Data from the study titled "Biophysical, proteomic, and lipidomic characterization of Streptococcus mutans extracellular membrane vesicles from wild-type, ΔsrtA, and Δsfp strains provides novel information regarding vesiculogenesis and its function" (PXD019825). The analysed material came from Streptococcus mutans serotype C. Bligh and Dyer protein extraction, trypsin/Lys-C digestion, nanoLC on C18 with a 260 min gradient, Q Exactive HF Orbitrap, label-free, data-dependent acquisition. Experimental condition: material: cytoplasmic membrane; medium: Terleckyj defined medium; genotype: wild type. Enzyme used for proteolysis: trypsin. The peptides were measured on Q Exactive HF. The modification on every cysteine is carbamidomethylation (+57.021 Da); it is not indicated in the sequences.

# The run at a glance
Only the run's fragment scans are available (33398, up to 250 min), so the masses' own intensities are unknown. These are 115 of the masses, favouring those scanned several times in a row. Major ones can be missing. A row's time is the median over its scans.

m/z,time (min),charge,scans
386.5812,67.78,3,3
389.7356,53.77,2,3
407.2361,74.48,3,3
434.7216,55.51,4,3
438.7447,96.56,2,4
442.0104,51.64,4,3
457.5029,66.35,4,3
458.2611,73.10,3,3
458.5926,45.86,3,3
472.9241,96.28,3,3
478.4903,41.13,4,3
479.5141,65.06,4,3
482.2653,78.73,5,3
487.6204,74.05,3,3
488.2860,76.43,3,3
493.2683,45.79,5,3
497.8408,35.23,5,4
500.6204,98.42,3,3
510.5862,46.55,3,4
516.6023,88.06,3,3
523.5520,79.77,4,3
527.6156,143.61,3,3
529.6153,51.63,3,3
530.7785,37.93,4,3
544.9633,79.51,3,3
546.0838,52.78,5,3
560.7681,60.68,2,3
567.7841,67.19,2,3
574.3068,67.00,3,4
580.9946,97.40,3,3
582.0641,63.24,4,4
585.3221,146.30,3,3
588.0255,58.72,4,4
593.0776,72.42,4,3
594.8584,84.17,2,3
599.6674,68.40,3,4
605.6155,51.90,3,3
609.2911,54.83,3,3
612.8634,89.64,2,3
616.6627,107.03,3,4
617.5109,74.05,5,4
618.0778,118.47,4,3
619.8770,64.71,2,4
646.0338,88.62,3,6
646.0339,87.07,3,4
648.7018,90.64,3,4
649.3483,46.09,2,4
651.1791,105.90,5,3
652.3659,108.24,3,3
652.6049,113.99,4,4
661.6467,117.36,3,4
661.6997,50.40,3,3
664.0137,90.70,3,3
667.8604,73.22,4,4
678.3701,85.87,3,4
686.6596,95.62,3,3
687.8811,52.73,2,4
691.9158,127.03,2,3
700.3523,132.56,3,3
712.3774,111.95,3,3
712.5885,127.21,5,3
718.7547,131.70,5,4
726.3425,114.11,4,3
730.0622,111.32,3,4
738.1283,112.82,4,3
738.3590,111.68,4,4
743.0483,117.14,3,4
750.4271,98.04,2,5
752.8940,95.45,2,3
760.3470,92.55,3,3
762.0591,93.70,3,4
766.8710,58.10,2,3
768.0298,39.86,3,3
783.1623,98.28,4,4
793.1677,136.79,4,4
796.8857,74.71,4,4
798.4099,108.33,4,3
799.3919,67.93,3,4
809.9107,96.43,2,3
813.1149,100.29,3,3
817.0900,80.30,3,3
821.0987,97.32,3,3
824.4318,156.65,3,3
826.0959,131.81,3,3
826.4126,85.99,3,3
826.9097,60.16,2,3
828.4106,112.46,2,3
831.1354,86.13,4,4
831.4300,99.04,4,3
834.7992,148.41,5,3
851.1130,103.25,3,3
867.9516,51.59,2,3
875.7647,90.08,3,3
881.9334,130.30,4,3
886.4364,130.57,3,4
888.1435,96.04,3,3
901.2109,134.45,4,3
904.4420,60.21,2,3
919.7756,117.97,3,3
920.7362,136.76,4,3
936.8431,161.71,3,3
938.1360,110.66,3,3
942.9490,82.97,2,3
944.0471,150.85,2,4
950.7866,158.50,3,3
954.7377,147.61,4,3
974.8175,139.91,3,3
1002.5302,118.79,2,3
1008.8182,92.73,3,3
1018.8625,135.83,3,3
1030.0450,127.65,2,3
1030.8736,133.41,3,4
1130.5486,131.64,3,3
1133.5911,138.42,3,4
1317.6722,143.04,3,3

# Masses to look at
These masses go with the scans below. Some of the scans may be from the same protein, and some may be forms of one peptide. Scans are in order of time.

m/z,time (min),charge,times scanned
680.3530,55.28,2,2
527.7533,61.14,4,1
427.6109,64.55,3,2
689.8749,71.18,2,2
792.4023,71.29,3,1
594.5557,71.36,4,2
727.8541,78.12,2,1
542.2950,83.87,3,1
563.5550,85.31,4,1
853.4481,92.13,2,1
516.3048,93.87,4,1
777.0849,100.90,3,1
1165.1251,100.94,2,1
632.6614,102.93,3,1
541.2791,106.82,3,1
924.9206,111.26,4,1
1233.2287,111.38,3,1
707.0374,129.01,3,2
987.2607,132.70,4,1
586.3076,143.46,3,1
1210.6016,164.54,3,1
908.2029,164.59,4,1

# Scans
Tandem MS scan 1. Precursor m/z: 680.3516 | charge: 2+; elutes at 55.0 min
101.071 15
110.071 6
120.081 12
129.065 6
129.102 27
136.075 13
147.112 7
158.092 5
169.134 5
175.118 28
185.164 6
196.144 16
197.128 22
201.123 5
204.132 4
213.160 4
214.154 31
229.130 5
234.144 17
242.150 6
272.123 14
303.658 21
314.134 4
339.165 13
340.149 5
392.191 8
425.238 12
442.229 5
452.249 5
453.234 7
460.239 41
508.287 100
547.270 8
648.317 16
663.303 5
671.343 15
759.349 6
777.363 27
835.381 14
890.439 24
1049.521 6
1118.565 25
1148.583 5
Potential peptides:
- QIDLLETSPESK (99%)
From: Glycosyltransferase (IGS65_003980, A0AAX1K4J5)
Peaks accounted for:
101.071 15 a1
110.071 6 unassigned
120.081 12 unassigned
129.065 6 unassigned
129.102 27 y1-H2O
136.075 13 unassigned
147.112 7 y1
158.092 5 unassigned
169.134 5 unassigned
175.118 28 unassigned
185.164 6 unassigned
196.144 16 unassigned
197.128 22 unassigned
201.123 5 unassigned
204.132 4 unassigned
213.160 4 unassigned
214.154 31 a2
229.130 5 unassigned
234.144 17 y2
242.150 6 b2
272.123 14 unassigned
303.658 21 unassigned
314.134 4 int SPE
339.165 13 b3-H2O
340.149 5 b3-NH3
392.191 8 unassigned
425.238 12 unassigned
442.229 5 y4-H2O
452.249 5 b4-H2O
453.234 7 b4-NH3
460.239 41 y4
508.287 100 unassigned
547.270 8 y5
648.317 16 y6
663.303 5 unassigned
671.343 15 prec-H2O²⁺
759.349 6 y7-H2O
777.363 27 y7
835.381 14 unassigned
890.439 24 y8
1049.521 6 unassigned
1118.565 25 y10
1148.583 5 unassigned

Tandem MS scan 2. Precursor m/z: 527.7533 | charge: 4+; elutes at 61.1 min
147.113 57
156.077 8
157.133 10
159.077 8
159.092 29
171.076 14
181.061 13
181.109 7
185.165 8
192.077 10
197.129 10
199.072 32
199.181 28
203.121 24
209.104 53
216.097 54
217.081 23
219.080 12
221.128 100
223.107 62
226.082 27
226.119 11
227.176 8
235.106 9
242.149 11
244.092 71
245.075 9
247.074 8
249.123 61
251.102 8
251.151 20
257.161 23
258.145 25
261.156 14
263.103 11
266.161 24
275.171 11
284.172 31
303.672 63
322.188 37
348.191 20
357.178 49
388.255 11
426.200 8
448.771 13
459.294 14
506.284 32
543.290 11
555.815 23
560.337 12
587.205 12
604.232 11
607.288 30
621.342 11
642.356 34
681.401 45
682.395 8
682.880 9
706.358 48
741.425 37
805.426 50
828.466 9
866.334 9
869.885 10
Potential peptides:
- WSNTDFDMVDSKGNIIHK at M+1 (90%)
From: Glycosyltransferase (IGS65_003980, A0AAX1K4J5)
Peaks accounted for:
147.113 57 y1
156.077 8 unassigned
157.133 10 unassigned
159.077 8 unassigned
159.092 29 imm. W
171.076 14 unassigned
181.061 13 unassigned
181.109 7 unassigned
185.165 8 unassigned
192.077 10 unassigned
197.129 10 unassigned
199.072 32 unassigned
199.181 28 unassigned
203.121 24 unassigned
209.104 53 unassigned
216.097 54 unassigned
217.081 23 unassigned
219.080 12 unassigned
221.128 100 unassigned
223.107 62 unassigned
226.082 27 unassigned
226.119 11 unassigned
227.176 8 unassigned
235.106 9 unassigned
242.149 11 unassigned
244.092 71 unassigned
245.075 9 unassigned
247.074 8 unassigned
249.123 61 unassigned
251.102 8 unassigned
251.151 20 unassigned
257.161 23 unassigned
258.145 25 unassigned
261.156 14 unassigned
263.103 11 unassigned
266.161 24 y2-H2O
275.171 11 unassigned
284.172 31 y2
303.672 63 unassigned
322.188 37 unassigned
348.191 20 unassigned
357.178 49 unassigned
388.255 11 unassigned
426.200 8 unassigned
448.771 13 y8²⁺
459.294 14 unassigned
506.284 32 y9²⁺
543.290 11 unassigned
555.815 23 y10²⁺
560.337 12 unassigned
587.205 12 b5-NH3
604.232 11 b5
607.288 30 unassigned
621.342 11 y11²⁺
642.356 34 unassigned
681.401 45 y6
682.395 8 unassigned
682.880 9 unassigned
706.358 48 unassigned
741.425 37 unassigned
805.426 50 unassigned
828.466 9 unassigned
866.334 9 b7
869.885 10 unassigned

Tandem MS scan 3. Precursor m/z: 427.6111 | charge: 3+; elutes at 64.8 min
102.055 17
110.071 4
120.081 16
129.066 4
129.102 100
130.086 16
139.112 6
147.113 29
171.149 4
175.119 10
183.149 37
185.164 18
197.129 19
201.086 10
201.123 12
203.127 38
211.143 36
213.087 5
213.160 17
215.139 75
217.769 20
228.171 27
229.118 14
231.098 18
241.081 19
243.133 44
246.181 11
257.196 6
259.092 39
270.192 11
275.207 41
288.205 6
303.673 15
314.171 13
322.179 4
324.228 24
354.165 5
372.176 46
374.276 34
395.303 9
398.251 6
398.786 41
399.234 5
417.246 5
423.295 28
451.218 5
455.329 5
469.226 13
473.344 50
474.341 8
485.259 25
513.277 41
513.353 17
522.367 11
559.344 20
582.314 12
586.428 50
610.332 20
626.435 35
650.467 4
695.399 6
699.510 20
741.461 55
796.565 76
Potential peptides:
- IEELPLLVVKK (99%)
From: Transcriptional repressor NrdR (nrdR, Q8DS88)
Peaks accounted for:
102.055 17 imm. E
110.071 4 unassigned
120.081 16 unassigned
129.066 4 unassigned
129.102 100 y1-H2O
130.086 16 y1-NH3
139.112 6 unassigned
147.113 29 y1
171.149 4 unassigned
175.119 10 unassigned
183.149 37 int LP-CO
185.164 18 int LV-CO
197.129 19 unassigned
201.086 10 unassigned
201.123 12 unassigned
203.127 38 unassigned
211.143 36 int LP
213.087 5 unassigned
213.160 17 int LV
215.139 75 a2
217.769 20 unassigned
228.171 27 int VK
229.118 14 unassigned
231.098 18 int EE-CO
241.081 19 int EE-H2O
243.133 44 b2
246.181 11 unassigned
257.196 6 y2-H2O
259.092 39 int EE
270.192 11 unassigned
275.207 41 y2
288.205 6 unassigned
303.673 15 unassigned
314.171 13 unassigned
322.179 4 unassigned
324.228 24 int LPL
354.165 5 b3-H2O
372.176 46 b3
374.276 34 y3
395.303 9 unassigned
398.251 6 unassigned
398.786 41 y7²⁺
399.234 5 unassigned
417.246 5 unassigned
423.295 28 int PLLV
451.218 5 unassigned
455.329 5 y8²⁺
469.226 13 int EELP
473.344 50 y4
474.341 8 unassigned
485.259 25 b4
513.277 41 unassigned
513.353 17 unassigned
522.367 11 int PLLVV
559.344 20 b10-NH3²⁺
582.314 12 b5
586.428 50 y5
610.332 20 unassigned
626.435 35 unassigned
650.467 4 unassigned
695.399 6 b6
699.510 20 y6
741.461 55 unassigned
796.565 76 y7

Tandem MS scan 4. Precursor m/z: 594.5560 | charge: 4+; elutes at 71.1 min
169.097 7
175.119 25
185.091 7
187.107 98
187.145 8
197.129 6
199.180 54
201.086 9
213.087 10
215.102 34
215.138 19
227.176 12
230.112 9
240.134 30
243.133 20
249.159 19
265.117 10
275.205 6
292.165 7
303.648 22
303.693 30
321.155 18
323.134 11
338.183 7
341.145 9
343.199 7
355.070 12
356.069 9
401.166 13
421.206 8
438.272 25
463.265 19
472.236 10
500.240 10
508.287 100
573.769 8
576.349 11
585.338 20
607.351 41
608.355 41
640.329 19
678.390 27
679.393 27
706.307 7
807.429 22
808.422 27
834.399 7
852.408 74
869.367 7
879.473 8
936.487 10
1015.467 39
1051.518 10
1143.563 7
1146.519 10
Potential peptides:
- LLETQLEYIEKYPDSDYKK (90%)
From: Glycosyltransferase (IGS65_003980, A0AAX1K4J5)
Peaks accounted for:
169.097 7 unassigned
175.119 25 unassigned
185.091 7 unassigned
187.107 98 unassigned
187.145 8 unassigned
197.129 6 unassigned
199.180 54 a2
201.086 9 unassigned
213.087 10 unassigned
215.102 34 unassigned
215.138 19 unassigned
227.176 12 b2
230.112 9 unassigned
240.134 30 unassigned
243.133 20 unassigned
249.159 19 unassigned
265.117 10 unassigned
275.205 6 y2
292.165 7 unassigned
303.648 22 unassigned
303.693 30 unassigned
321.155 18 unassigned
323.134 11 unassigned
338.183 7 unassigned
341.145 9 unassigned
343.199 7 int TQL
355.070 12 unassigned
356.069 9 unassigned
401.166 13 unassigned
421.206 8 int EKY
438.272 25 y3
463.265 19 unassigned
472.236 10 int LETQ
500.240 10 unassigned
508.287 100 unassigned
573.769 8 unassigned
576.349 11 unassigned
585.338 20 unassigned
607.351 41 unassigned
608.355 41 unassigned
640.329 19 y5
678.390 27 unassigned
679.393 27 unassigned
706.307 7 int PDSDYK
807.429 22 unassigned
808.422 27 unassigned
834.399 7 y7-H2O
852.408 74 y7
869.367 7 unassigned
879.473 8 unassigned
936.487 10 unassigned
1015.467 39 y8
1051.518 10 unassigned
1143.563 7 y9
1146.519 10 unassigned

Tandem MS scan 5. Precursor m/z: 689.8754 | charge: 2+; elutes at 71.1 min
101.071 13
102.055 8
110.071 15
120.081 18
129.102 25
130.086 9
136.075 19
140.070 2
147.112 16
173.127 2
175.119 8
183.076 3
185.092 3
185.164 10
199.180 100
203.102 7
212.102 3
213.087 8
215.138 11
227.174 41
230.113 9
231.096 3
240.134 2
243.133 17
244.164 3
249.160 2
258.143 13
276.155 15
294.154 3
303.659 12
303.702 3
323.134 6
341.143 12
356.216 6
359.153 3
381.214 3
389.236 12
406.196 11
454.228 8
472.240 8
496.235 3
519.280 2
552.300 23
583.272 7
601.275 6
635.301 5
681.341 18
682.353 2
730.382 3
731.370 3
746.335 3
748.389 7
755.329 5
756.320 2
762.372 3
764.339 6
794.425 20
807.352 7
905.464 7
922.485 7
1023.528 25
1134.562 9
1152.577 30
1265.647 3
Potential peptides:
- LLETQLEYIEK (99%)
From: Glycosyltransferase (IGS65_003980, A0AAX1K4J5)
Peaks accounted for:
101.071 13 imm. Q
102.055 8 imm. E
110.071 15 unassigned
120.081 18 unassigned
129.102 25 y1-H2O
130.086 9 y1-NH3
136.075 19 imm. Y
140.070 2 unassigned
147.112 16 y1
173.127 2 unassigned
175.119 8 unassigned
183.076 3 unassigned
185.092 3 unassigned
185.164 10 unassigned
199.180 100 a2
203.102 7 int ET-CO
212.102 3 int TQ-H2O
213.087 8 int ET-H2O
215.138 11 int LE-CO
227.174 41 b2
230.113 9 int TQ
231.096 3 int ET
240.134 2 unassigned
243.133 17 int LE
244.164 3 unassigned
249.160 2 unassigned
258.143 13 y2-H2O
276.155 15 y2
294.154 3 unassigned
303.659 12 unassigned
303.702 3 unassigned
323.134 6 unassigned
341.143 12 int ETQ-H2O
356.216 6 b3
359.153 3 int ETQ
381.214 3 unassigned
389.236 12 y3
406.196 11 int LEY
454.228 8 unassigned
472.240 8 int LETQ
496.235 3 unassigned
519.280 2 int LEYI
552.300 23 y4
583.272 7 unassigned
601.275 6 unassigned
635.301 5 unassigned
681.341 18 y5
682.353 2 unassigned
730.382 3 unassigned
731.370 3 unassigned
746.335 3 unassigned
748.389 7 unassigned
755.329 5 unassigned
756.320 2 unassigned
762.372 3 unassigned
764.339 6 unassigned
794.425 20 y6
807.352 7 unassigned
905.464 7 y7-NH3
922.485 7 y7
1023.528 25 y8
1134.562 9 y9-H2O
1152.577 30 y9
1265.647 3 y10

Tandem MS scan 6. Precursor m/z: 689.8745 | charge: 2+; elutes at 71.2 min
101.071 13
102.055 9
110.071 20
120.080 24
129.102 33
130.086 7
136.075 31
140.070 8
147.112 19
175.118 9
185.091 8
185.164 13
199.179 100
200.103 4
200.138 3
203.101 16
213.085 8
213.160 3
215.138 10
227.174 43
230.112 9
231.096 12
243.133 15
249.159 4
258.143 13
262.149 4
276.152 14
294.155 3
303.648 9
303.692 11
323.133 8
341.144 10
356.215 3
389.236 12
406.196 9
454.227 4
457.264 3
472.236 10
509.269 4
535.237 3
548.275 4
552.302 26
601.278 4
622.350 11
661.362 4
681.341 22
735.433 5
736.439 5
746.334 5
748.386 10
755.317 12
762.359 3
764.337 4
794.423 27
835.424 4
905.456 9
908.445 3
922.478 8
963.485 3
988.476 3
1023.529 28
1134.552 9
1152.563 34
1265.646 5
Same precursor as scan 5 and at about the same time. The peaks in common include that scan's y3, y4, y5, y6, y7, y8, y9 and y10.
Potential peptides:
- LLETQLEYIEK (99%)
From: Glycosyltransferase (IGS65_003980, A0AAX1K4J5)
Peaks accounted for:
101.071 13 imm. Q
102.055 9 imm. E
110.071 20 unassigned
120.080 24 unassigned
129.102 33 y1-H2O
130.086 7 y1-NH3
136.075 31 imm. Y
140.070 8 unassigned
147.112 19 y1
175.118 9 unassigned
185.091 8 unassigned
185.164 13 unassigned
199.179 100 a2
200.103 4 unassigned
200.138 3 unassigned
203.101 16 int ET-CO
213.085 8 int ET-H2O
213.160 3 unassigned
215.138 10 int LE-CO
227.174 43 b2
230.112 9 int TQ
231.096 12 int ET
243.133 15 int LE
249.159 4 unassigned
258.143 13 y2-H2O
262.149 4 unassigned
276.152 14 y2
294.155 3 unassigned
303.648 9 unassigned
303.692 11 unassigned
323.133 8 unassigned
341.144 10 unassigned
356.215 3 b3
389.236 12 y3
406.196 9 int LEY
454.227 4 unassigned
457.264 3 b4
472.236 10 int LETQ
509.269 4 unassigned
535.237 3 int EYIE
548.275 4 unassigned
552.302 26 y4
601.278 4 unassigned
622.350 11 unassigned
661.362 4 unassigned
681.341 22 y5
735.433 5 unassigned
736.439 5 unassigned
746.334 5 unassigned
748.386 10 unassigned
755.317 12 unassigned
762.359 3 unassigned
764.337 4 unassigned
794.423 27 y6
835.424 4 unassigned
905.456 9 y7-NH3
908.445 3 unassigned
922.478 8 y7
963.485 3 unassigned
988.476 3 unassigned
1023.529 28 y8
1134.552 9 y9-H2O
1152.563 34 y9
1265.646 5 y10

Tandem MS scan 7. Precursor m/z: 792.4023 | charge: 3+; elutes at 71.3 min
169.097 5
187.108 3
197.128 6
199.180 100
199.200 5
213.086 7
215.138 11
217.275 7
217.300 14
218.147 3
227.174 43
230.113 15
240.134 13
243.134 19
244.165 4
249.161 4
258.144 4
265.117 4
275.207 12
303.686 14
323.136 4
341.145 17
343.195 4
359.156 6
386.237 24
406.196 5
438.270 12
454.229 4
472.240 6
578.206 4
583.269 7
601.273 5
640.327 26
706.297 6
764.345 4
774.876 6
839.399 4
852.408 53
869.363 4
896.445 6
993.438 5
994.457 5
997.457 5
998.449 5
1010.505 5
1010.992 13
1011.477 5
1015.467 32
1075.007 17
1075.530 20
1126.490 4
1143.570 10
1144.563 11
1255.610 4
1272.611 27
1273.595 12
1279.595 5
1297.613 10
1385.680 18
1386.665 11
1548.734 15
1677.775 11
The same neutral mass as scan 4, in a different charge state and at about the same time. Recurring here: that scan's b2, y2, y3, y5, y7, y8 and y9.
Potential peptides:
- LLETQLEYIEKYPDSDYKK (99%)
From: Glycosyltransferase (IGS65_003980, A0AAX1K4J5)
Peaks accounted for:
169.097 5 unassigned
187.108 3 unassigned
197.128 6 unassigned
199.180 100 a2
199.200 5 unassigned
213.086 7 int PD
215.138 11 int LE-CO
217.275 7 unassigned
217.300 14 unassigned
218.147 3 unassigned
227.174 43 b2
230.113 15 int TQ
240.134 13 int EK-H2O
243.134 19 int LE
244.165 4 unassigned
249.161 4 unassigned
258.144 4 int EK
265.117 4 unassigned
275.207 12 y2
303.686 14 unassigned
323.136 4 unassigned
341.145 17 int ETQ-H2O
343.195 4 int TQL
359.156 6 int ETQ
386.237 24 unassigned
406.196 5 int LEY
438.270 12 y3
454.229 4 unassigned
472.240 6 int LETQ
578.206 4 int PDSDY
583.269 7 unassigned
601.273 5 unassigned
640.327 26 y5
706.297 6 int PDSDYK
764.345 4 unassigned
774.876 6 y12²⁺
839.399 4 y13²⁺
852.408 53 y7
869.363 4 unassigned
896.445 6 unassigned
993.438 5 unassigned
994.457 5 unassigned
997.457 5 y8-H2O
998.449 5 y8-NH3
1010.505 5 y16²⁺
1010.992 13 unassigned
1011.477 5 unassigned
1015.467 32 y8
1075.007 17 y17²⁺
1075.530 20 unassigned
1126.490 4 unassigned
1143.570 10 y9
1144.563 11 unassigned
1255.610 4 unassigned
1272.611 27 y10
1273.595 12 unassigned
1279.595 5 unassigned
1297.613 10 unassigned
1385.680 18 y11
1386.665 11 unassigned
1548.734 15 y12
1677.775 11 y13

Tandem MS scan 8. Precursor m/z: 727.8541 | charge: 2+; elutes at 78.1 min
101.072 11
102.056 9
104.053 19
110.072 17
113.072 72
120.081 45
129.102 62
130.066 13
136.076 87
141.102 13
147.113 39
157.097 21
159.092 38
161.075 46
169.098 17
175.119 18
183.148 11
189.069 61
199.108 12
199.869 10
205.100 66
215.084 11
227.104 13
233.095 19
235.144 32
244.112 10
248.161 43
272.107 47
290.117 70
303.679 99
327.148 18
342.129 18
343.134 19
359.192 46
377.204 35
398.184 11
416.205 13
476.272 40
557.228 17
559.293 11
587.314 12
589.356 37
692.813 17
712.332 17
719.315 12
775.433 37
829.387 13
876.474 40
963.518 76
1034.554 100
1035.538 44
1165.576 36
Potential peptides:
- GMTMASTWLVETK (99%)
From: Glycosyltransferase (IGS65_003980, A0AAX1K4J5)
Peaks accounted for:
101.072 11 unassigned
102.056 9 imm. E
104.053 19 imm. M
110.072 17 unassigned
113.072 72 unassigned
120.081 45 unassigned
129.102 62 y1-H2O
130.066 13 unassigned
136.076 87 unassigned
141.102 13 unassigned
147.113 39 y1
157.097 21 unassigned
159.092 38 imm. W
161.075 46 a2
169.098 17 unassigned
175.119 18 unassigned
183.148 11 unassigned
189.069 61 b2
199.108 12 unassigned
199.869 10 unassigned
205.100 66 int MT-CO
215.084 11 int MT-H2O
227.104 13 unassigned
233.095 19 int MT
235.144 32 unassigned
244.112 10 unassigned
248.161 43 y2
272.107 47 b3-H2O
290.117 70 b3
303.679 99 unassigned
327.148 18 unassigned
342.129 18 unassigned
343.134 19 unassigned
359.192 46 y3-H2O
377.204 35 y3
398.184 11 unassigned
416.205 13 unassigned
476.272 40 y4
557.228 17 unassigned
559.293 11 unassigned
587.314 12 unassigned
589.356 37 y5
692.813 17 unassigned
712.332 17 unassigned
719.315 12 unassigned
775.433 37 y6
829.387 13 unassigned
876.474 40 y7
963.518 76 y8
1034.554 100 y9
1035.538 44 unassigned
1165.576 36 unassigned

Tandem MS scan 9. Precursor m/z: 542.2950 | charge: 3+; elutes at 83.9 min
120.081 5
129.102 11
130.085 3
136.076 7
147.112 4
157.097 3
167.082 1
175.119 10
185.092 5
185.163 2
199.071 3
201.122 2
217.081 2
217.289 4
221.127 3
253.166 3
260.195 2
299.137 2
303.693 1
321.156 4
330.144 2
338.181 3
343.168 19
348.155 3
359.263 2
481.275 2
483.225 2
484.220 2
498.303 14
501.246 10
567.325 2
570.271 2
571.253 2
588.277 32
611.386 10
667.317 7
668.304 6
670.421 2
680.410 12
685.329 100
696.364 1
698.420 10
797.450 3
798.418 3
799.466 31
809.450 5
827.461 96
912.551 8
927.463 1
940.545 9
Potential peptides:
- IRIDLSEIPSYYR (99%)
From: Glycosyltransferase (IGS65_003980, A0AAX1K4J5)
Peaks accounted for:
120.081 5 unassigned
129.102 11 unassigned
130.085 3 unassigned
136.076 7 imm. Y
147.112 4 unassigned
157.097 3 int PS-CO
167.082 1 int PS-H2O
175.119 10 y1
185.092 5 int PS
185.163 2 unassigned
199.071 3 int SE-H2O
201.122 2 int LS
217.081 2 int SE
217.289 4 unassigned
221.127 3 unassigned
253.166 3 b2-NH3
260.195 2 unassigned
299.137 2 unassigned
303.693 1 unassigned
321.156 4 y2-NH3
330.144 2 int PSY-H2O
338.181 3 y2
343.168 19 y5²⁺
348.155 3 int PSY
359.263 2 unassigned
481.275 2 b4-NH3
483.225 2 unassigned
484.220 2 y3-NH3
498.303 14 b4
501.246 10 y3
567.325 2 unassigned
570.271 2 y4-H2O
571.253 2 y4-NH3
588.277 32 y4
611.386 10 b5
667.317 7 y5-H2O
668.304 6 y5-NH3
670.421 2 a6
680.410 12 b6-H2O
685.329 100 y5
696.364 1 unassigned
698.420 10 b6
797.450 3 unassigned
798.418 3 y6
799.466 31 a7
809.450 5 b7-H2O
827.461 96 b7
912.551 8 a8
927.463 1 y7
940.545 9 b8

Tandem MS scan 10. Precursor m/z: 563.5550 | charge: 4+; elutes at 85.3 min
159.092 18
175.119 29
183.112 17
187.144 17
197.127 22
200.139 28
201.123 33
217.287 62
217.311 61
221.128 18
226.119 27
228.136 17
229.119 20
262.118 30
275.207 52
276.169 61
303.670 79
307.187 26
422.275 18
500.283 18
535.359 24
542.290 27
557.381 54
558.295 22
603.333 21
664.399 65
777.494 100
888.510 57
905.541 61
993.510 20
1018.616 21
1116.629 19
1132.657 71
Potential peptides:
- INKDAVDDTFNIQLELFKK (99%)
From: Glycosyltransferase (IGS65_003980, A0AAX1K4J5)
Peaks accounted for:
159.092 18 unassigned
175.119 29 unassigned
183.112 17 unassigned
187.144 17 unassigned
197.127 22 unassigned
200.139 28 a2
201.123 33 unassigned
217.287 62 unassigned
217.311 61 unassigned
221.128 18 unassigned
226.119 27 unassigned
228.136 17 b2
229.119 20 unassigned
262.118 30 int FN
275.207 52 y2
276.169 61 int FK
303.670 79 unassigned
307.187 26 unassigned
422.275 18 y3
500.283 18 unassigned
535.359 24 y4
542.290 27 b5
557.381 54 unassigned
558.295 22 unassigned
603.333 21 unassigned
664.399 65 y5
777.494 100 y6
888.510 57 y7-NH3
905.541 61 y7
993.510 20 unassigned
1018.616 21 y8
1116.629 19 unassigned
1132.657 71 y9

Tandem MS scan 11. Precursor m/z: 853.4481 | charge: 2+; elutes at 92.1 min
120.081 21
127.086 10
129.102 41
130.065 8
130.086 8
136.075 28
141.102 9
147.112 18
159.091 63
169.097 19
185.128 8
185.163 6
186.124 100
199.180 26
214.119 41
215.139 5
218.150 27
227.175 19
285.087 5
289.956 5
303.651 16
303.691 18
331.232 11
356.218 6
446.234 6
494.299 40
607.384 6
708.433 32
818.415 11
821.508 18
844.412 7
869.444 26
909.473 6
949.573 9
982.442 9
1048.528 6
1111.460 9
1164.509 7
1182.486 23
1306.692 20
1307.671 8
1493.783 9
Potential peptides:
- NVWDNQQITIYLAK (99%)
From: Glycosyltransferase (IGS65_003980, A0AAX1K4J5)
Peaks accounted for:
120.081 21 unassigned
127.086 10 unassigned
129.102 41 y1-H2O
130.065 8 unassigned
130.086 8 y1-NH3
136.075 28 imm. Y
141.102 9 unassigned
147.112 18 y1
159.091 63 imm. W
169.097 19 unassigned
185.128 8 int LA
185.163 6 unassigned
186.124 100 a2
199.180 26 unassigned
214.119 41 b2
215.139 5 int IT
218.150 27 y2
227.175 19 unassigned
285.087 5 unassigned
289.956 5 unassigned
303.651 16 unassigned
303.691 18 unassigned
331.232 11 y3
356.218 6 unassigned
446.234 6 unassigned
494.299 40 y4
607.384 6 y5
708.433 32 y6
818.415 11 unassigned
821.508 18 y7
844.412 7 unassigned
869.444 26 unassigned
909.473 6 unassigned
949.573 9 y8
982.442 9 unassigned
1048.528 6 unassigned
1111.460 9 unassigned
1164.509 7 unassigned
1182.486 23 unassigned
1306.692 20 y11
1307.671 8 unassigned
1493.783 9 unassigned

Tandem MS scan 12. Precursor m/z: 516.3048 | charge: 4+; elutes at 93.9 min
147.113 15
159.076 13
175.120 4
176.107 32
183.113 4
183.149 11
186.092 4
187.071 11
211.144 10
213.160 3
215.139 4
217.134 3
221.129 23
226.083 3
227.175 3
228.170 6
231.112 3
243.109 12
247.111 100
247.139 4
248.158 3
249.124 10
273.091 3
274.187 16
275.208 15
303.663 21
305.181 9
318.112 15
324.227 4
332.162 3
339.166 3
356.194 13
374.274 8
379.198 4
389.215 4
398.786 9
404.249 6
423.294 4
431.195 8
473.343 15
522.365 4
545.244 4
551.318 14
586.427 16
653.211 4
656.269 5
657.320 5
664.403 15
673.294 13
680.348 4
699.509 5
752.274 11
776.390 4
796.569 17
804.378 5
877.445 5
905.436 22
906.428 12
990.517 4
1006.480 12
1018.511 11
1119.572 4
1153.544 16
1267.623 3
Relative to scan 3, this peptide measures about 781.38 Da heavier. The peaks in common include that scan's y1, y2, y3, y4, y5, y6, y7 and y7²⁺. Shifted by that mass: that scan's b3 to 1153.544 (b9 here).
Potential peptides:
- FTTFERIEELPLLVVKK (99%)
From: Transcriptional repressor NrdR (nrdR, Q8DS88)
Peaks accounted for:
147.113 15 y1
159.076 13 unassigned
175.120 4 unassigned
176.107 32 unassigned
183.113 4 unassigned
183.149 11 unassigned
186.092 4 unassigned
187.071 11 unassigned
211.144 10 unassigned
213.160 3 unassigned
215.139 4 unassigned
217.134 3 unassigned
221.129 23 a2
226.083 3 unassigned
227.175 3 unassigned
228.170 6 unassigned
231.112 3 b2-H2O
243.109 12 unassigned
247.111 100 unassigned
247.139 4 unassigned
248.158 3 unassigned
249.124 10 b2
273.091 3 unassigned
274.187 16 unassigned
275.208 15 y2
303.663 21 unassigned
305.181 9 unassigned
318.112 15 unassigned
324.227 4 int LPL
332.162 3 b3-H2O
339.166 3 unassigned
356.194 13 unassigned
374.274 8 y3
379.198 4 unassigned
389.215 4 unassigned
398.786 9 y7²⁺
404.249 6 unassigned
423.294 4 int PLLV
431.195 8 unassigned
473.343 15 y4
522.365 4 int PLLVV
545.244 4 unassigned
551.318 14 unassigned
586.427 16 y5
653.211 4 unassigned
656.269 5 unassigned
657.320 5 unassigned
664.403 15 unassigned
673.294 13 unassigned
680.348 4 unassigned
699.509 5 y6
752.274 11 unassigned
776.390 4 unassigned
796.569 17 y7
804.378 5 unassigned
877.445 5 b7-H2O
905.436 22 unassigned
906.428 12 unassigned
990.517 4 unassigned
1006.480 12 b8-H2O
1018.511 11 unassigned
1119.572 4 unassigned
1153.544 16 b9
1267.623 3 unassigned

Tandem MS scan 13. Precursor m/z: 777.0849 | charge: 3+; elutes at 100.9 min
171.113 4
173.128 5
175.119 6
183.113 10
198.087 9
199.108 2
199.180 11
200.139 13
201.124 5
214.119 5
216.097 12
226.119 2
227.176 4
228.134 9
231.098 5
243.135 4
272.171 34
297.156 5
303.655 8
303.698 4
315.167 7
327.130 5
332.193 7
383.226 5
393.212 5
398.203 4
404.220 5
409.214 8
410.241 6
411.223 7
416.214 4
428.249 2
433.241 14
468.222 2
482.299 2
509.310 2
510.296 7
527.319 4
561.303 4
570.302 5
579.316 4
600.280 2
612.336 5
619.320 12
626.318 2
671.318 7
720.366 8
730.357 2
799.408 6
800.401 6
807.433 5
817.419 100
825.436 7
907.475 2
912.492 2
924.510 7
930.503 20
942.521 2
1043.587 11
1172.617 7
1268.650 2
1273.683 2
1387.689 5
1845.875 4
Potential peptides:
- QVSLVNTTVNTELLPTWTNAK (99%)
From: Glycosyltransferase (IGS65_003980, A0AAX1K4J5)
Peaks accounted for:
171.113 4 int PT-CO
173.128 5 unassigned
175.119 6 unassigned
183.113 10 unassigned
198.087 9 int NT-H2O
199.108 2 int PT
199.180 11 int LL-CO
200.139 13 a2
201.124 5 y2-NH3
214.119 5 int VN
216.097 12 int NT
226.119 2 unassigned
227.176 4 int LL
228.134 9 b2
231.098 5 int TE
243.135 4 int EL
272.171 34 unassigned
297.156 5 b3-H2O
303.655 8 unassigned
303.698 4 unassigned
315.167 7 b3
327.130 5 unassigned
332.193 7 y3
383.226 5 unassigned
393.212 5 unassigned
398.203 4 unassigned
404.220 5 unassigned
409.214 8 y7²⁺
410.241 6 b4-H2O
411.223 7 b4-NH3
416.214 4 y4-NH3
428.249 2 b4
433.241 14 y4
468.222 2 unassigned
482.299 2 unassigned
509.310 2 b5-H2O
510.296 7 b5-NH3
527.319 4 b5
561.303 4 unassigned
570.302 5 unassigned
579.316 4 unassigned
600.280 2 int PTWTN
612.336 5 unassigned
619.320 12 y5
626.318 2 unassigned
671.318 7 int PTWTNA
720.366 8 y6
730.357 2 unassigned
799.408 6 y7-H2O
800.401 6 y7-NH3
807.433 5 unassigned
817.419 100 y7
825.436 7 unassigned
907.475 2 unassigned
912.492 2 y8-H2O
924.510 7 b9-H2O
930.503 20 y8
942.521 2 b9
1043.587 11 y9
1172.617 7 unassigned
1268.650 2 b12-H2O
1273.683 2 y11
1387.689 5 unassigned
1845.875 4 unassigned

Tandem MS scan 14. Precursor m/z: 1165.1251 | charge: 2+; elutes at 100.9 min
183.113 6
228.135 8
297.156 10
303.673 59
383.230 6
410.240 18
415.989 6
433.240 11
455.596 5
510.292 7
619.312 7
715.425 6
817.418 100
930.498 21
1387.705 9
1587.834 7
The same neutral mass as scan 13, in a different charge state and at about the same time. The peaks in common include scan 13's b2, y4, y5, y7 and y8.
Potential peptides:
- QVSLVNTTVNTELLPTWTNAK (90%)
From: Glycosyltransferase (IGS65_003980, A0AAX1K4J5)
Peaks accounted for:
183.113 6 unassigned
228.135 8 b2
297.156 10 b3-H2O
303.673 59 unassigned
383.230 6 unassigned
410.240 18 b4-H2O
415.989 6 unassigned
433.240 11 y4
455.596 5 unassigned
510.292 7 b5-NH3
619.312 7 y5
715.425 6 unassigned
817.418 100 y7
930.498 21 y8
1387.705 9 y12
1587.834 7 y14

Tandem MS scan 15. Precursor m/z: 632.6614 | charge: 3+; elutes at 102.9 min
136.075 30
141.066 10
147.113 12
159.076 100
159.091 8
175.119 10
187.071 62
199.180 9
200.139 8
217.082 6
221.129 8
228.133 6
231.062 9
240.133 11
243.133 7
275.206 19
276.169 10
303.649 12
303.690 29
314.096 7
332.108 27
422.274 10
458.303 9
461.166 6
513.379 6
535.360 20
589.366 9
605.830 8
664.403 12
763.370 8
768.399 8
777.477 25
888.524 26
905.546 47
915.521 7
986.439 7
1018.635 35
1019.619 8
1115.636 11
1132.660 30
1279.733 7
Relative to scan 10, this peptide measures about 355.23 Da lighter. The peaks in common include scan 10's y2, y3, y4, y5, y6, y7, y8 and y9.
Potential peptides:
- DAVDDTFNIQLELFKK (99%)
From: Glycosyltransferase (IGS65_003980, A0AAX1K4J5)
Peaks accounted for:
136.075 30 unassigned
141.066 10 unassigned
147.113 12 y1
159.076 100 a2
159.091 8 unassigned
175.119 10 unassigned
187.071 62 b2
199.180 9 unassigned
200.139 8 int NI-CO
217.082 6 int DT
221.129 8 unassigned
228.133 6 int NI
231.062 9 int DD
240.133 11 unassigned
243.133 7 int LE
275.206 19 y2
276.169 10 int FK
303.649 12 unassigned
303.690 29 unassigned
314.096 7 int DDT-H2O
332.108 27 int DDT
422.274 10 y3
458.303 9 unassigned
461.166 6 unassigned
513.379 6 unassigned
535.360 20 y4
589.366 9 unassigned
605.830 8 unassigned
664.403 12 y5
763.370 8 unassigned
768.399 8 unassigned
777.477 25 y6
888.524 26 y7-NH3
905.546 47 y7
915.521 7 unassigned
986.439 7 unassigned
1018.635 35 y8
1019.619 8 unassigned
1115.636 11 y9-NH3
1132.660 30 y9
1279.733 7 y10

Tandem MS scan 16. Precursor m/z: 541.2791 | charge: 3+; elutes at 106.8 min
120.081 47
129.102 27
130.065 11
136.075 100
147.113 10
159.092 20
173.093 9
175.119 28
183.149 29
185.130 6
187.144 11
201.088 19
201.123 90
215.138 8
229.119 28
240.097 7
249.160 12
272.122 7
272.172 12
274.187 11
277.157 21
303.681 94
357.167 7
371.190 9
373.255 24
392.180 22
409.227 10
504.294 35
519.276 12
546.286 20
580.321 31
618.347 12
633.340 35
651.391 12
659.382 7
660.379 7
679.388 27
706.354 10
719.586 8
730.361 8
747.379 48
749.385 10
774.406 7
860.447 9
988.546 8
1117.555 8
Potential peptides:
- DLYLEQLNEMVVR (99%)
From: Glycosyltransferase (IGS65_003980, A0AAX1K4J5)
Peaks accounted for:
120.081 47 unassigned
129.102 27 unassigned
130.065 11 unassigned
136.075 100 imm. Y
147.113 10 unassigned
159.092 20 unassigned
173.093 9 unassigned
175.119 28 y1
183.149 29 unassigned
185.130 6 unassigned
187.144 11 unassigned
201.088 19 unassigned
201.123 90 a2
215.138 8 unassigned
229.119 28 b2
240.097 7 unassigned
249.160 12 int LY-CO
272.122 7 unassigned
272.172 12 unassigned
274.187 11 y2
277.157 21 int LY
303.681 94 unassigned
357.167 7 unassigned
371.190 9 int LEQ
373.255 24 y3
392.180 22 b3
409.227 10 unassigned
504.294 35 y4
519.276 12 int LYLE
546.286 20 unassigned
580.321 31 unassigned
618.347 12 unassigned
633.340 35 y5
651.391 12 unassigned
659.382 7 unassigned
660.379 7 unassigned
679.388 27 unassigned
706.354 10 unassigned
719.586 8 unassigned
730.361 8 y6-NH3
747.379 48 y6
749.385 10 unassigned
774.406 7 unassigned
860.447 9 unassigned
988.546 8 unassigned
1117.555 8 y9

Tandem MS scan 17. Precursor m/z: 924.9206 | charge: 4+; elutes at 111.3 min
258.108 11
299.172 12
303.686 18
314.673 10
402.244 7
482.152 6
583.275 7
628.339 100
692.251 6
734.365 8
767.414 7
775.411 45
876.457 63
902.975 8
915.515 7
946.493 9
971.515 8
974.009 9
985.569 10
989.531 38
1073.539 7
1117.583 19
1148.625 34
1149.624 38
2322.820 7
Potential peptides:
- GDDQEFSEENCFQFPLQHSGNIQLTFPENIR (60%)
From: Glycosyltransferase (IGS65_003980, A0AAX1K4J5), if the peptide is right
Peaks accounted for:
258.108 11 int QE
299.172 12 unassigned
303.686 18 unassigned
314.673 10 y5²⁺
402.244 7 y3
482.152 6 unassigned
583.275 7 unassigned
628.339 100 y5
692.251 6 b6
734.365 8 unassigned
767.414 7 unassigned
775.411 45 y6
876.457 63 y7
902.975 8 unassigned
915.515 7 unassigned
946.493 9 unassigned
971.515 8 y8-H2O
974.009 9 y17-NH3²⁺
985.569 10 unassigned
989.531 38 y8
1073.539 7 unassigned
1117.583 19 y9
1148.625 34 unassigned
1149.624 38 unassigned
2322.820 7 unassigned

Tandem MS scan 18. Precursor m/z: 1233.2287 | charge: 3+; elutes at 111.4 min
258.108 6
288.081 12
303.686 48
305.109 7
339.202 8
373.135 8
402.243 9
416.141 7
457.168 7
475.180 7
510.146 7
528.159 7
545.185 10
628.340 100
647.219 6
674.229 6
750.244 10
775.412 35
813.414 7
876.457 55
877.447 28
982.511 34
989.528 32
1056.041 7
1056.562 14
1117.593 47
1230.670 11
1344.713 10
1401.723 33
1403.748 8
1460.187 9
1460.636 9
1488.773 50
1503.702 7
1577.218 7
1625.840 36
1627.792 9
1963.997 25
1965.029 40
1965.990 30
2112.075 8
Potential peptides:
- GDDQEFSEEN(deam)CFQFPLQHSGNIQLTFPENIR (45%)
- GDDQEFSEENCFQ(deam)FPLQHSGNIQLTFPENIR (25%)
- GDDQEFSEENCFQFPLQHSGNIQLTFPENIR at M+1 (25%)
From: Glycosyltransferase (IGS65_003980, A0AAX1K4J5)
Peaks accounted for, taking the likeliest candidate:
258.108 6 int QE
288.081 12 b3
303.686 48 unassigned
305.109 7 unassigned
339.202 8 int PLQ
373.135 8 int DQE
402.243 9 y3
416.141 7 b4
457.168 7 unassigned
475.180 7 unassigned
510.146 7 unassigned
528.159 7 b5-NH3
545.185 10 b5
628.340 100 y5
647.219 6 unassigned
674.229 6 b6-H2O
750.244 10 unassigned
775.412 35 y6
813.414 7 y14²⁺
876.457 55 y7
877.447 28 y15²⁺
982.511 34 y17²⁺
989.528 32 y8
1056.041 7 y18²⁺
1056.562 14 unassigned
1117.593 47 y9
1230.670 11 y10
1344.713 10 y11
1401.723 33 y12
1403.748 8 unassigned
1460.187 9 y24²⁺
1460.636 9 unassigned
1488.773 50 y13
1503.702 7 y25²⁺
1577.218 7 y26²⁺
1625.840 36 y14
1627.792 9 unassigned
1963.997 25 y17
1965.029 40 unassigned
1965.990 30 unassigned
2112.075 8 unassigned

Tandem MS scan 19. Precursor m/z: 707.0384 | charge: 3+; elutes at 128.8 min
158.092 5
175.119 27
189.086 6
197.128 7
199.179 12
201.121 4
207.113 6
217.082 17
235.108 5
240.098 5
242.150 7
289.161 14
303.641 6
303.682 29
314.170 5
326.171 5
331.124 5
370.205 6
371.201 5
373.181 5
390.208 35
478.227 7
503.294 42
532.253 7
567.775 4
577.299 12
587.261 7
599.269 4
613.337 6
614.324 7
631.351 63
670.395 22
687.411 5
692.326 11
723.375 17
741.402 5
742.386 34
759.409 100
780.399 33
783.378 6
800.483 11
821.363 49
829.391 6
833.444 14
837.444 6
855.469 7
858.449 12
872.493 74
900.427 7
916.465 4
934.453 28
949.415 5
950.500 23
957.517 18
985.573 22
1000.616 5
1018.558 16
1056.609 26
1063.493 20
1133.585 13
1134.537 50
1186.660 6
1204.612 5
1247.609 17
Potential peptides:
- SFKDVDEIEALLQQITNR (99%)
From: Transcriptional repressor NrdR (nrdR, Q8DS88)
Peaks accounted for:
158.092 5 y1-NH3
175.119 27 y1
189.086 6 unassigned
197.128 7 unassigned
199.179 12 unassigned
201.121 4 unassigned
207.113 6 a2
217.082 17 unassigned
235.108 5 b2
240.098 5 unassigned
242.150 7 int LQ
289.161 14 y2
303.641 6 unassigned
303.682 29 unassigned
314.170 5 int IEA
326.171 5 unassigned
331.124 5 unassigned
370.205 6 int LQQ
371.201 5 y6-H2O²⁺
373.181 5 y3-NH3
390.208 35 y3
478.227 7 b4
503.294 42 y4
532.253 7 b9²⁺
567.775 4 b10²⁺
577.299 12 b5
587.261 7 unassigned
599.269 4 unassigned
613.337 6 y5-H2O
614.324 7 y5-NH3
631.351 63 y5
670.395 22 unassigned
687.411 5 unassigned
692.326 11 b6
723.375 17 unassigned
741.402 5 y6-H2O
742.386 34 y6-NH3
759.409 100 y6
780.399 33 unassigned
783.378 6 unassigned
800.483 11 unassigned
821.363 49 b7
829.391 6 unassigned
833.444 14 unassigned
837.444 6 unassigned
855.469 7 y7-NH3
858.449 12 unassigned
872.493 74 y7
900.427 7 unassigned
916.465 4 unassigned
934.453 28 b8
949.415 5 unassigned
950.500 23 unassigned
957.517 18 unassigned
985.573 22 y8
1000.616 5 unassigned
1018.558 16 unassigned
1056.609 26 y9
1063.493 20 b9
1133.585 13 unassigned
1134.537 50 b10
1186.660 6 unassigned
1204.612 5 unassigned
1247.609 17 b11

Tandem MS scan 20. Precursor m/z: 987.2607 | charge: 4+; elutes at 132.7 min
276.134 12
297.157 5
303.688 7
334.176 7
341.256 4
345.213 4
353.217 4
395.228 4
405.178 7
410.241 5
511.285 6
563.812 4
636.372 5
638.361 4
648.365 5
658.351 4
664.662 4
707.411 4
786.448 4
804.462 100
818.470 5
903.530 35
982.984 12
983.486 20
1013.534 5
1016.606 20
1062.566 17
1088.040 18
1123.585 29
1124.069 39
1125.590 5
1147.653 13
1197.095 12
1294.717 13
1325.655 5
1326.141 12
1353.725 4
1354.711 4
Potential peptides: unidentified

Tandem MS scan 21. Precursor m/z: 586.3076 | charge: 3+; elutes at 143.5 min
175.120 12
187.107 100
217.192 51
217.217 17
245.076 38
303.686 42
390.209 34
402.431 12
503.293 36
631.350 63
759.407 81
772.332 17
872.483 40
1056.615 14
Against scan 19, the neutral mass is about 362.19 Da lighter. The peaks in common include scan 19's y1, y3, y4, y5, y6, y7 and y9. Moved by the same mass: that scan's b10 to 772.332 (b7 here).
Potential peptides:
- DVDEIEALLQQITNR (99%)
From: Transcriptional repressor NrdR (nrdR, Q8DS88)
Peaks accounted for:
175.120 12 y1
187.107 100 a2
217.192 51 unassigned
217.217 17 unassigned
245.076 38 int DE
303.686 42 unassigned
390.209 34 y3
402.431 12 unassigned
503.293 36 y4
631.350 63 y5
759.407 81 y6
772.332 17 b7
872.483 40 y7
1056.615 14 y9

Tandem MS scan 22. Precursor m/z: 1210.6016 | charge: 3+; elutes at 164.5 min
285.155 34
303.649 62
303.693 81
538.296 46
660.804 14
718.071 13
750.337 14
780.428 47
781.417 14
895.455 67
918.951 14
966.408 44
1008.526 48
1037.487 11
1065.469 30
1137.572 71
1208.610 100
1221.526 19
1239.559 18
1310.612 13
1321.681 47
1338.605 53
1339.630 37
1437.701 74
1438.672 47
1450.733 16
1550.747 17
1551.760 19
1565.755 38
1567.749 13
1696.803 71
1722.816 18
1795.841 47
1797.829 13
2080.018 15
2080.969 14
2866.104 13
Potential peptides:
- IRSDYDSEVSSVVIGNLVMDELAELDEITYVR (99%)
From: Transcriptional repressor NrdR (nrdR, Q8DS88)
Peaks accounted for:
285.155 34 int IGN
303.649 62 unassigned
303.693 81 unassigned
538.296 46 y4
660.804 14 b12-H2O²⁺
718.071 13 unassigned
750.337 14 b6
780.428 47 y6
781.417 14 unassigned
895.455 67 y7
918.951 14 unassigned
966.408 44 b8
1008.526 48 y8
1037.487 11 a9
1065.469 30 b9
1137.572 71 y9
1208.610 100 y10
1221.526 19 b11-H2O
1239.559 18 b11
1310.612 13 a12
1321.681 47 y11
1338.605 53 b12
1339.630 37 unassigned
1437.701 74 b13
1438.672 47 unassigned
1450.733 16 y12
1550.747 17 b14
1551.760 19 b14 13C
1565.755 38 y13
1567.749 13 unassigned
1696.803 71 y14
1722.816 18 unassigned
1795.841 47 y15
1797.829 13 unassigned
2080.018 15 y18
2080.969 14 unassigned
2866.104 13 unassigned

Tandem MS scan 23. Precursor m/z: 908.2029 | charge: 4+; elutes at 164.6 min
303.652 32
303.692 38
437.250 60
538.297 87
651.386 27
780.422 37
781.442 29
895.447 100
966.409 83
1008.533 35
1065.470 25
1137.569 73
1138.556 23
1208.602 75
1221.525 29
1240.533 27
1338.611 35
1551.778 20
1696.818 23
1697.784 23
The same neutral mass as scan 22, in a different charge state and at about the same time. Shared peaks include that scan's b12, y4, y6, y7, y8, y9, y10 and y14.
Potential peptides:
- IRSDYDSEVSSVVIGNLVMDELAELDEITYVR (90%)
From: Transcriptional repressor NrdR (nrdR, Q8DS88)
Peaks accounted for:
303.652 32 unassigned
303.692 38 unassigned
437.250 60 y3
538.297 87 y4
651.386 27 y5
780.422 37 y6
781.442 29 unassigned
895.447 100 y7
966.409 83 b8
1008.533 35 y8
1065.470 25 b9
1137.569 73 y9
1138.556 23 unassigned
1208.602 75 y10
1221.525 29 b11-H2O
1240.533 27 unassigned
1338.611 35 b12
1551.778 20 unassigned
1696.818 23 y14
1697.784 23 unassigned

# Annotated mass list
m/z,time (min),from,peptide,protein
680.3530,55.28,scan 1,QIDLLETSPESK,Glycosyltransferase (A0AAX1K4J5)
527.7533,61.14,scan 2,WSNTDFDMVDSKGNIIHK at M+1,Glycosyltransferase (A0AAX1K4J5)
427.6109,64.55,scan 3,IEELPLLVVKK,nrdR
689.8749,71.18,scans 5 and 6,LLETQLEYIEK,Glycosyltransferase (A0AAX1K4J5)
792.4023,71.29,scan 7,LLETQLEYIEKYPDSDYKK,Glycosyltransferase (A0AAX1K4J5)
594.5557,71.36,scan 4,LLETQLEYIEKYPDSDYKK,Glycosyltransferase (A0AAX1K4J5)
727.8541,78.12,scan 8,GMTMASTWLVETK,Glycosyltransferase (A0AAX1K4J5)
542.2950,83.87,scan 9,IRIDLSEIPSYYR,Glycosyltransferase (A0AAX1K4J5)
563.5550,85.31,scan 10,INKDAVDDTFNIQLELFKK,Glycosyltransferase (A0AAX1K4J5)
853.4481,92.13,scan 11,NVWDNQQITIYLAK,Glycosyltransferase (A0AAX1K4J5)
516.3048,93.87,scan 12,FTTFERIEELPLLVVKK,nrdR
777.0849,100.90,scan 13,QVSLVNTTVNTELLPTWTNAK,Glycosyltransferase (A0AAX1K4J5)
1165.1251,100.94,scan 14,QVSLVNTTVNTELLPTWTNAK,Glycosyltransferase (A0AAX1K4J5)
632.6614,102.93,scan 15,DAVDDTFNIQLELFKK,Glycosyltransferase (A0AAX1K4J5)
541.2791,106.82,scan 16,DLYLEQLNEMVVR,Glycosyltransferase (A0AAX1K4J5)
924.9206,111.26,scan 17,GDDQEFSEENCFQFPLQHSGNIQLTFPENIR (uncertain),"Glycosyltransferase (A0AAX1K4J5), if the peptide is right"
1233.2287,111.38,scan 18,GDDQEFSEEN(deam)CFQFPLQHSGNIQLTFPENIR (modification uncertain),Glycosyltransferase (A0AAX1K4J5)
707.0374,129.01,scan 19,SFKDVDEIEALLQQITNR,nrdR
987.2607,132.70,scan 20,unknown,-
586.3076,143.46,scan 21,DVDEIEALLQQITNR,nrdR
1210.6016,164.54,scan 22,IRSDYDSEVSSVVIGNLVMDELAELDEITYVR,nrdR
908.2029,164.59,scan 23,IRSDYDSEVSSVVIGNLVMDELAELDEITYVR,nrdR

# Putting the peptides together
- Scans 1, 2, 4, 5, 6, 7, 8, 9, 10, 11, 13, 14, 15, 16 and 18: 12 peptides of Glycosyltransferase (IGS65_003980, A0AAX1K4J5). These scans cover residues 106-135, 157-169, 178-196, 232-250, 272-316, 318-351 and 429-441 of its 465 residues. Scan 17 may belong here too.
- Scans 3, 12, 19, 21, 22 and 23: 5 peptides of Transcriptional repressor NrdR (nrdR, Q8DS88). These scans cover residues 38-54, 95-126 and 133-150 of its 163 residues.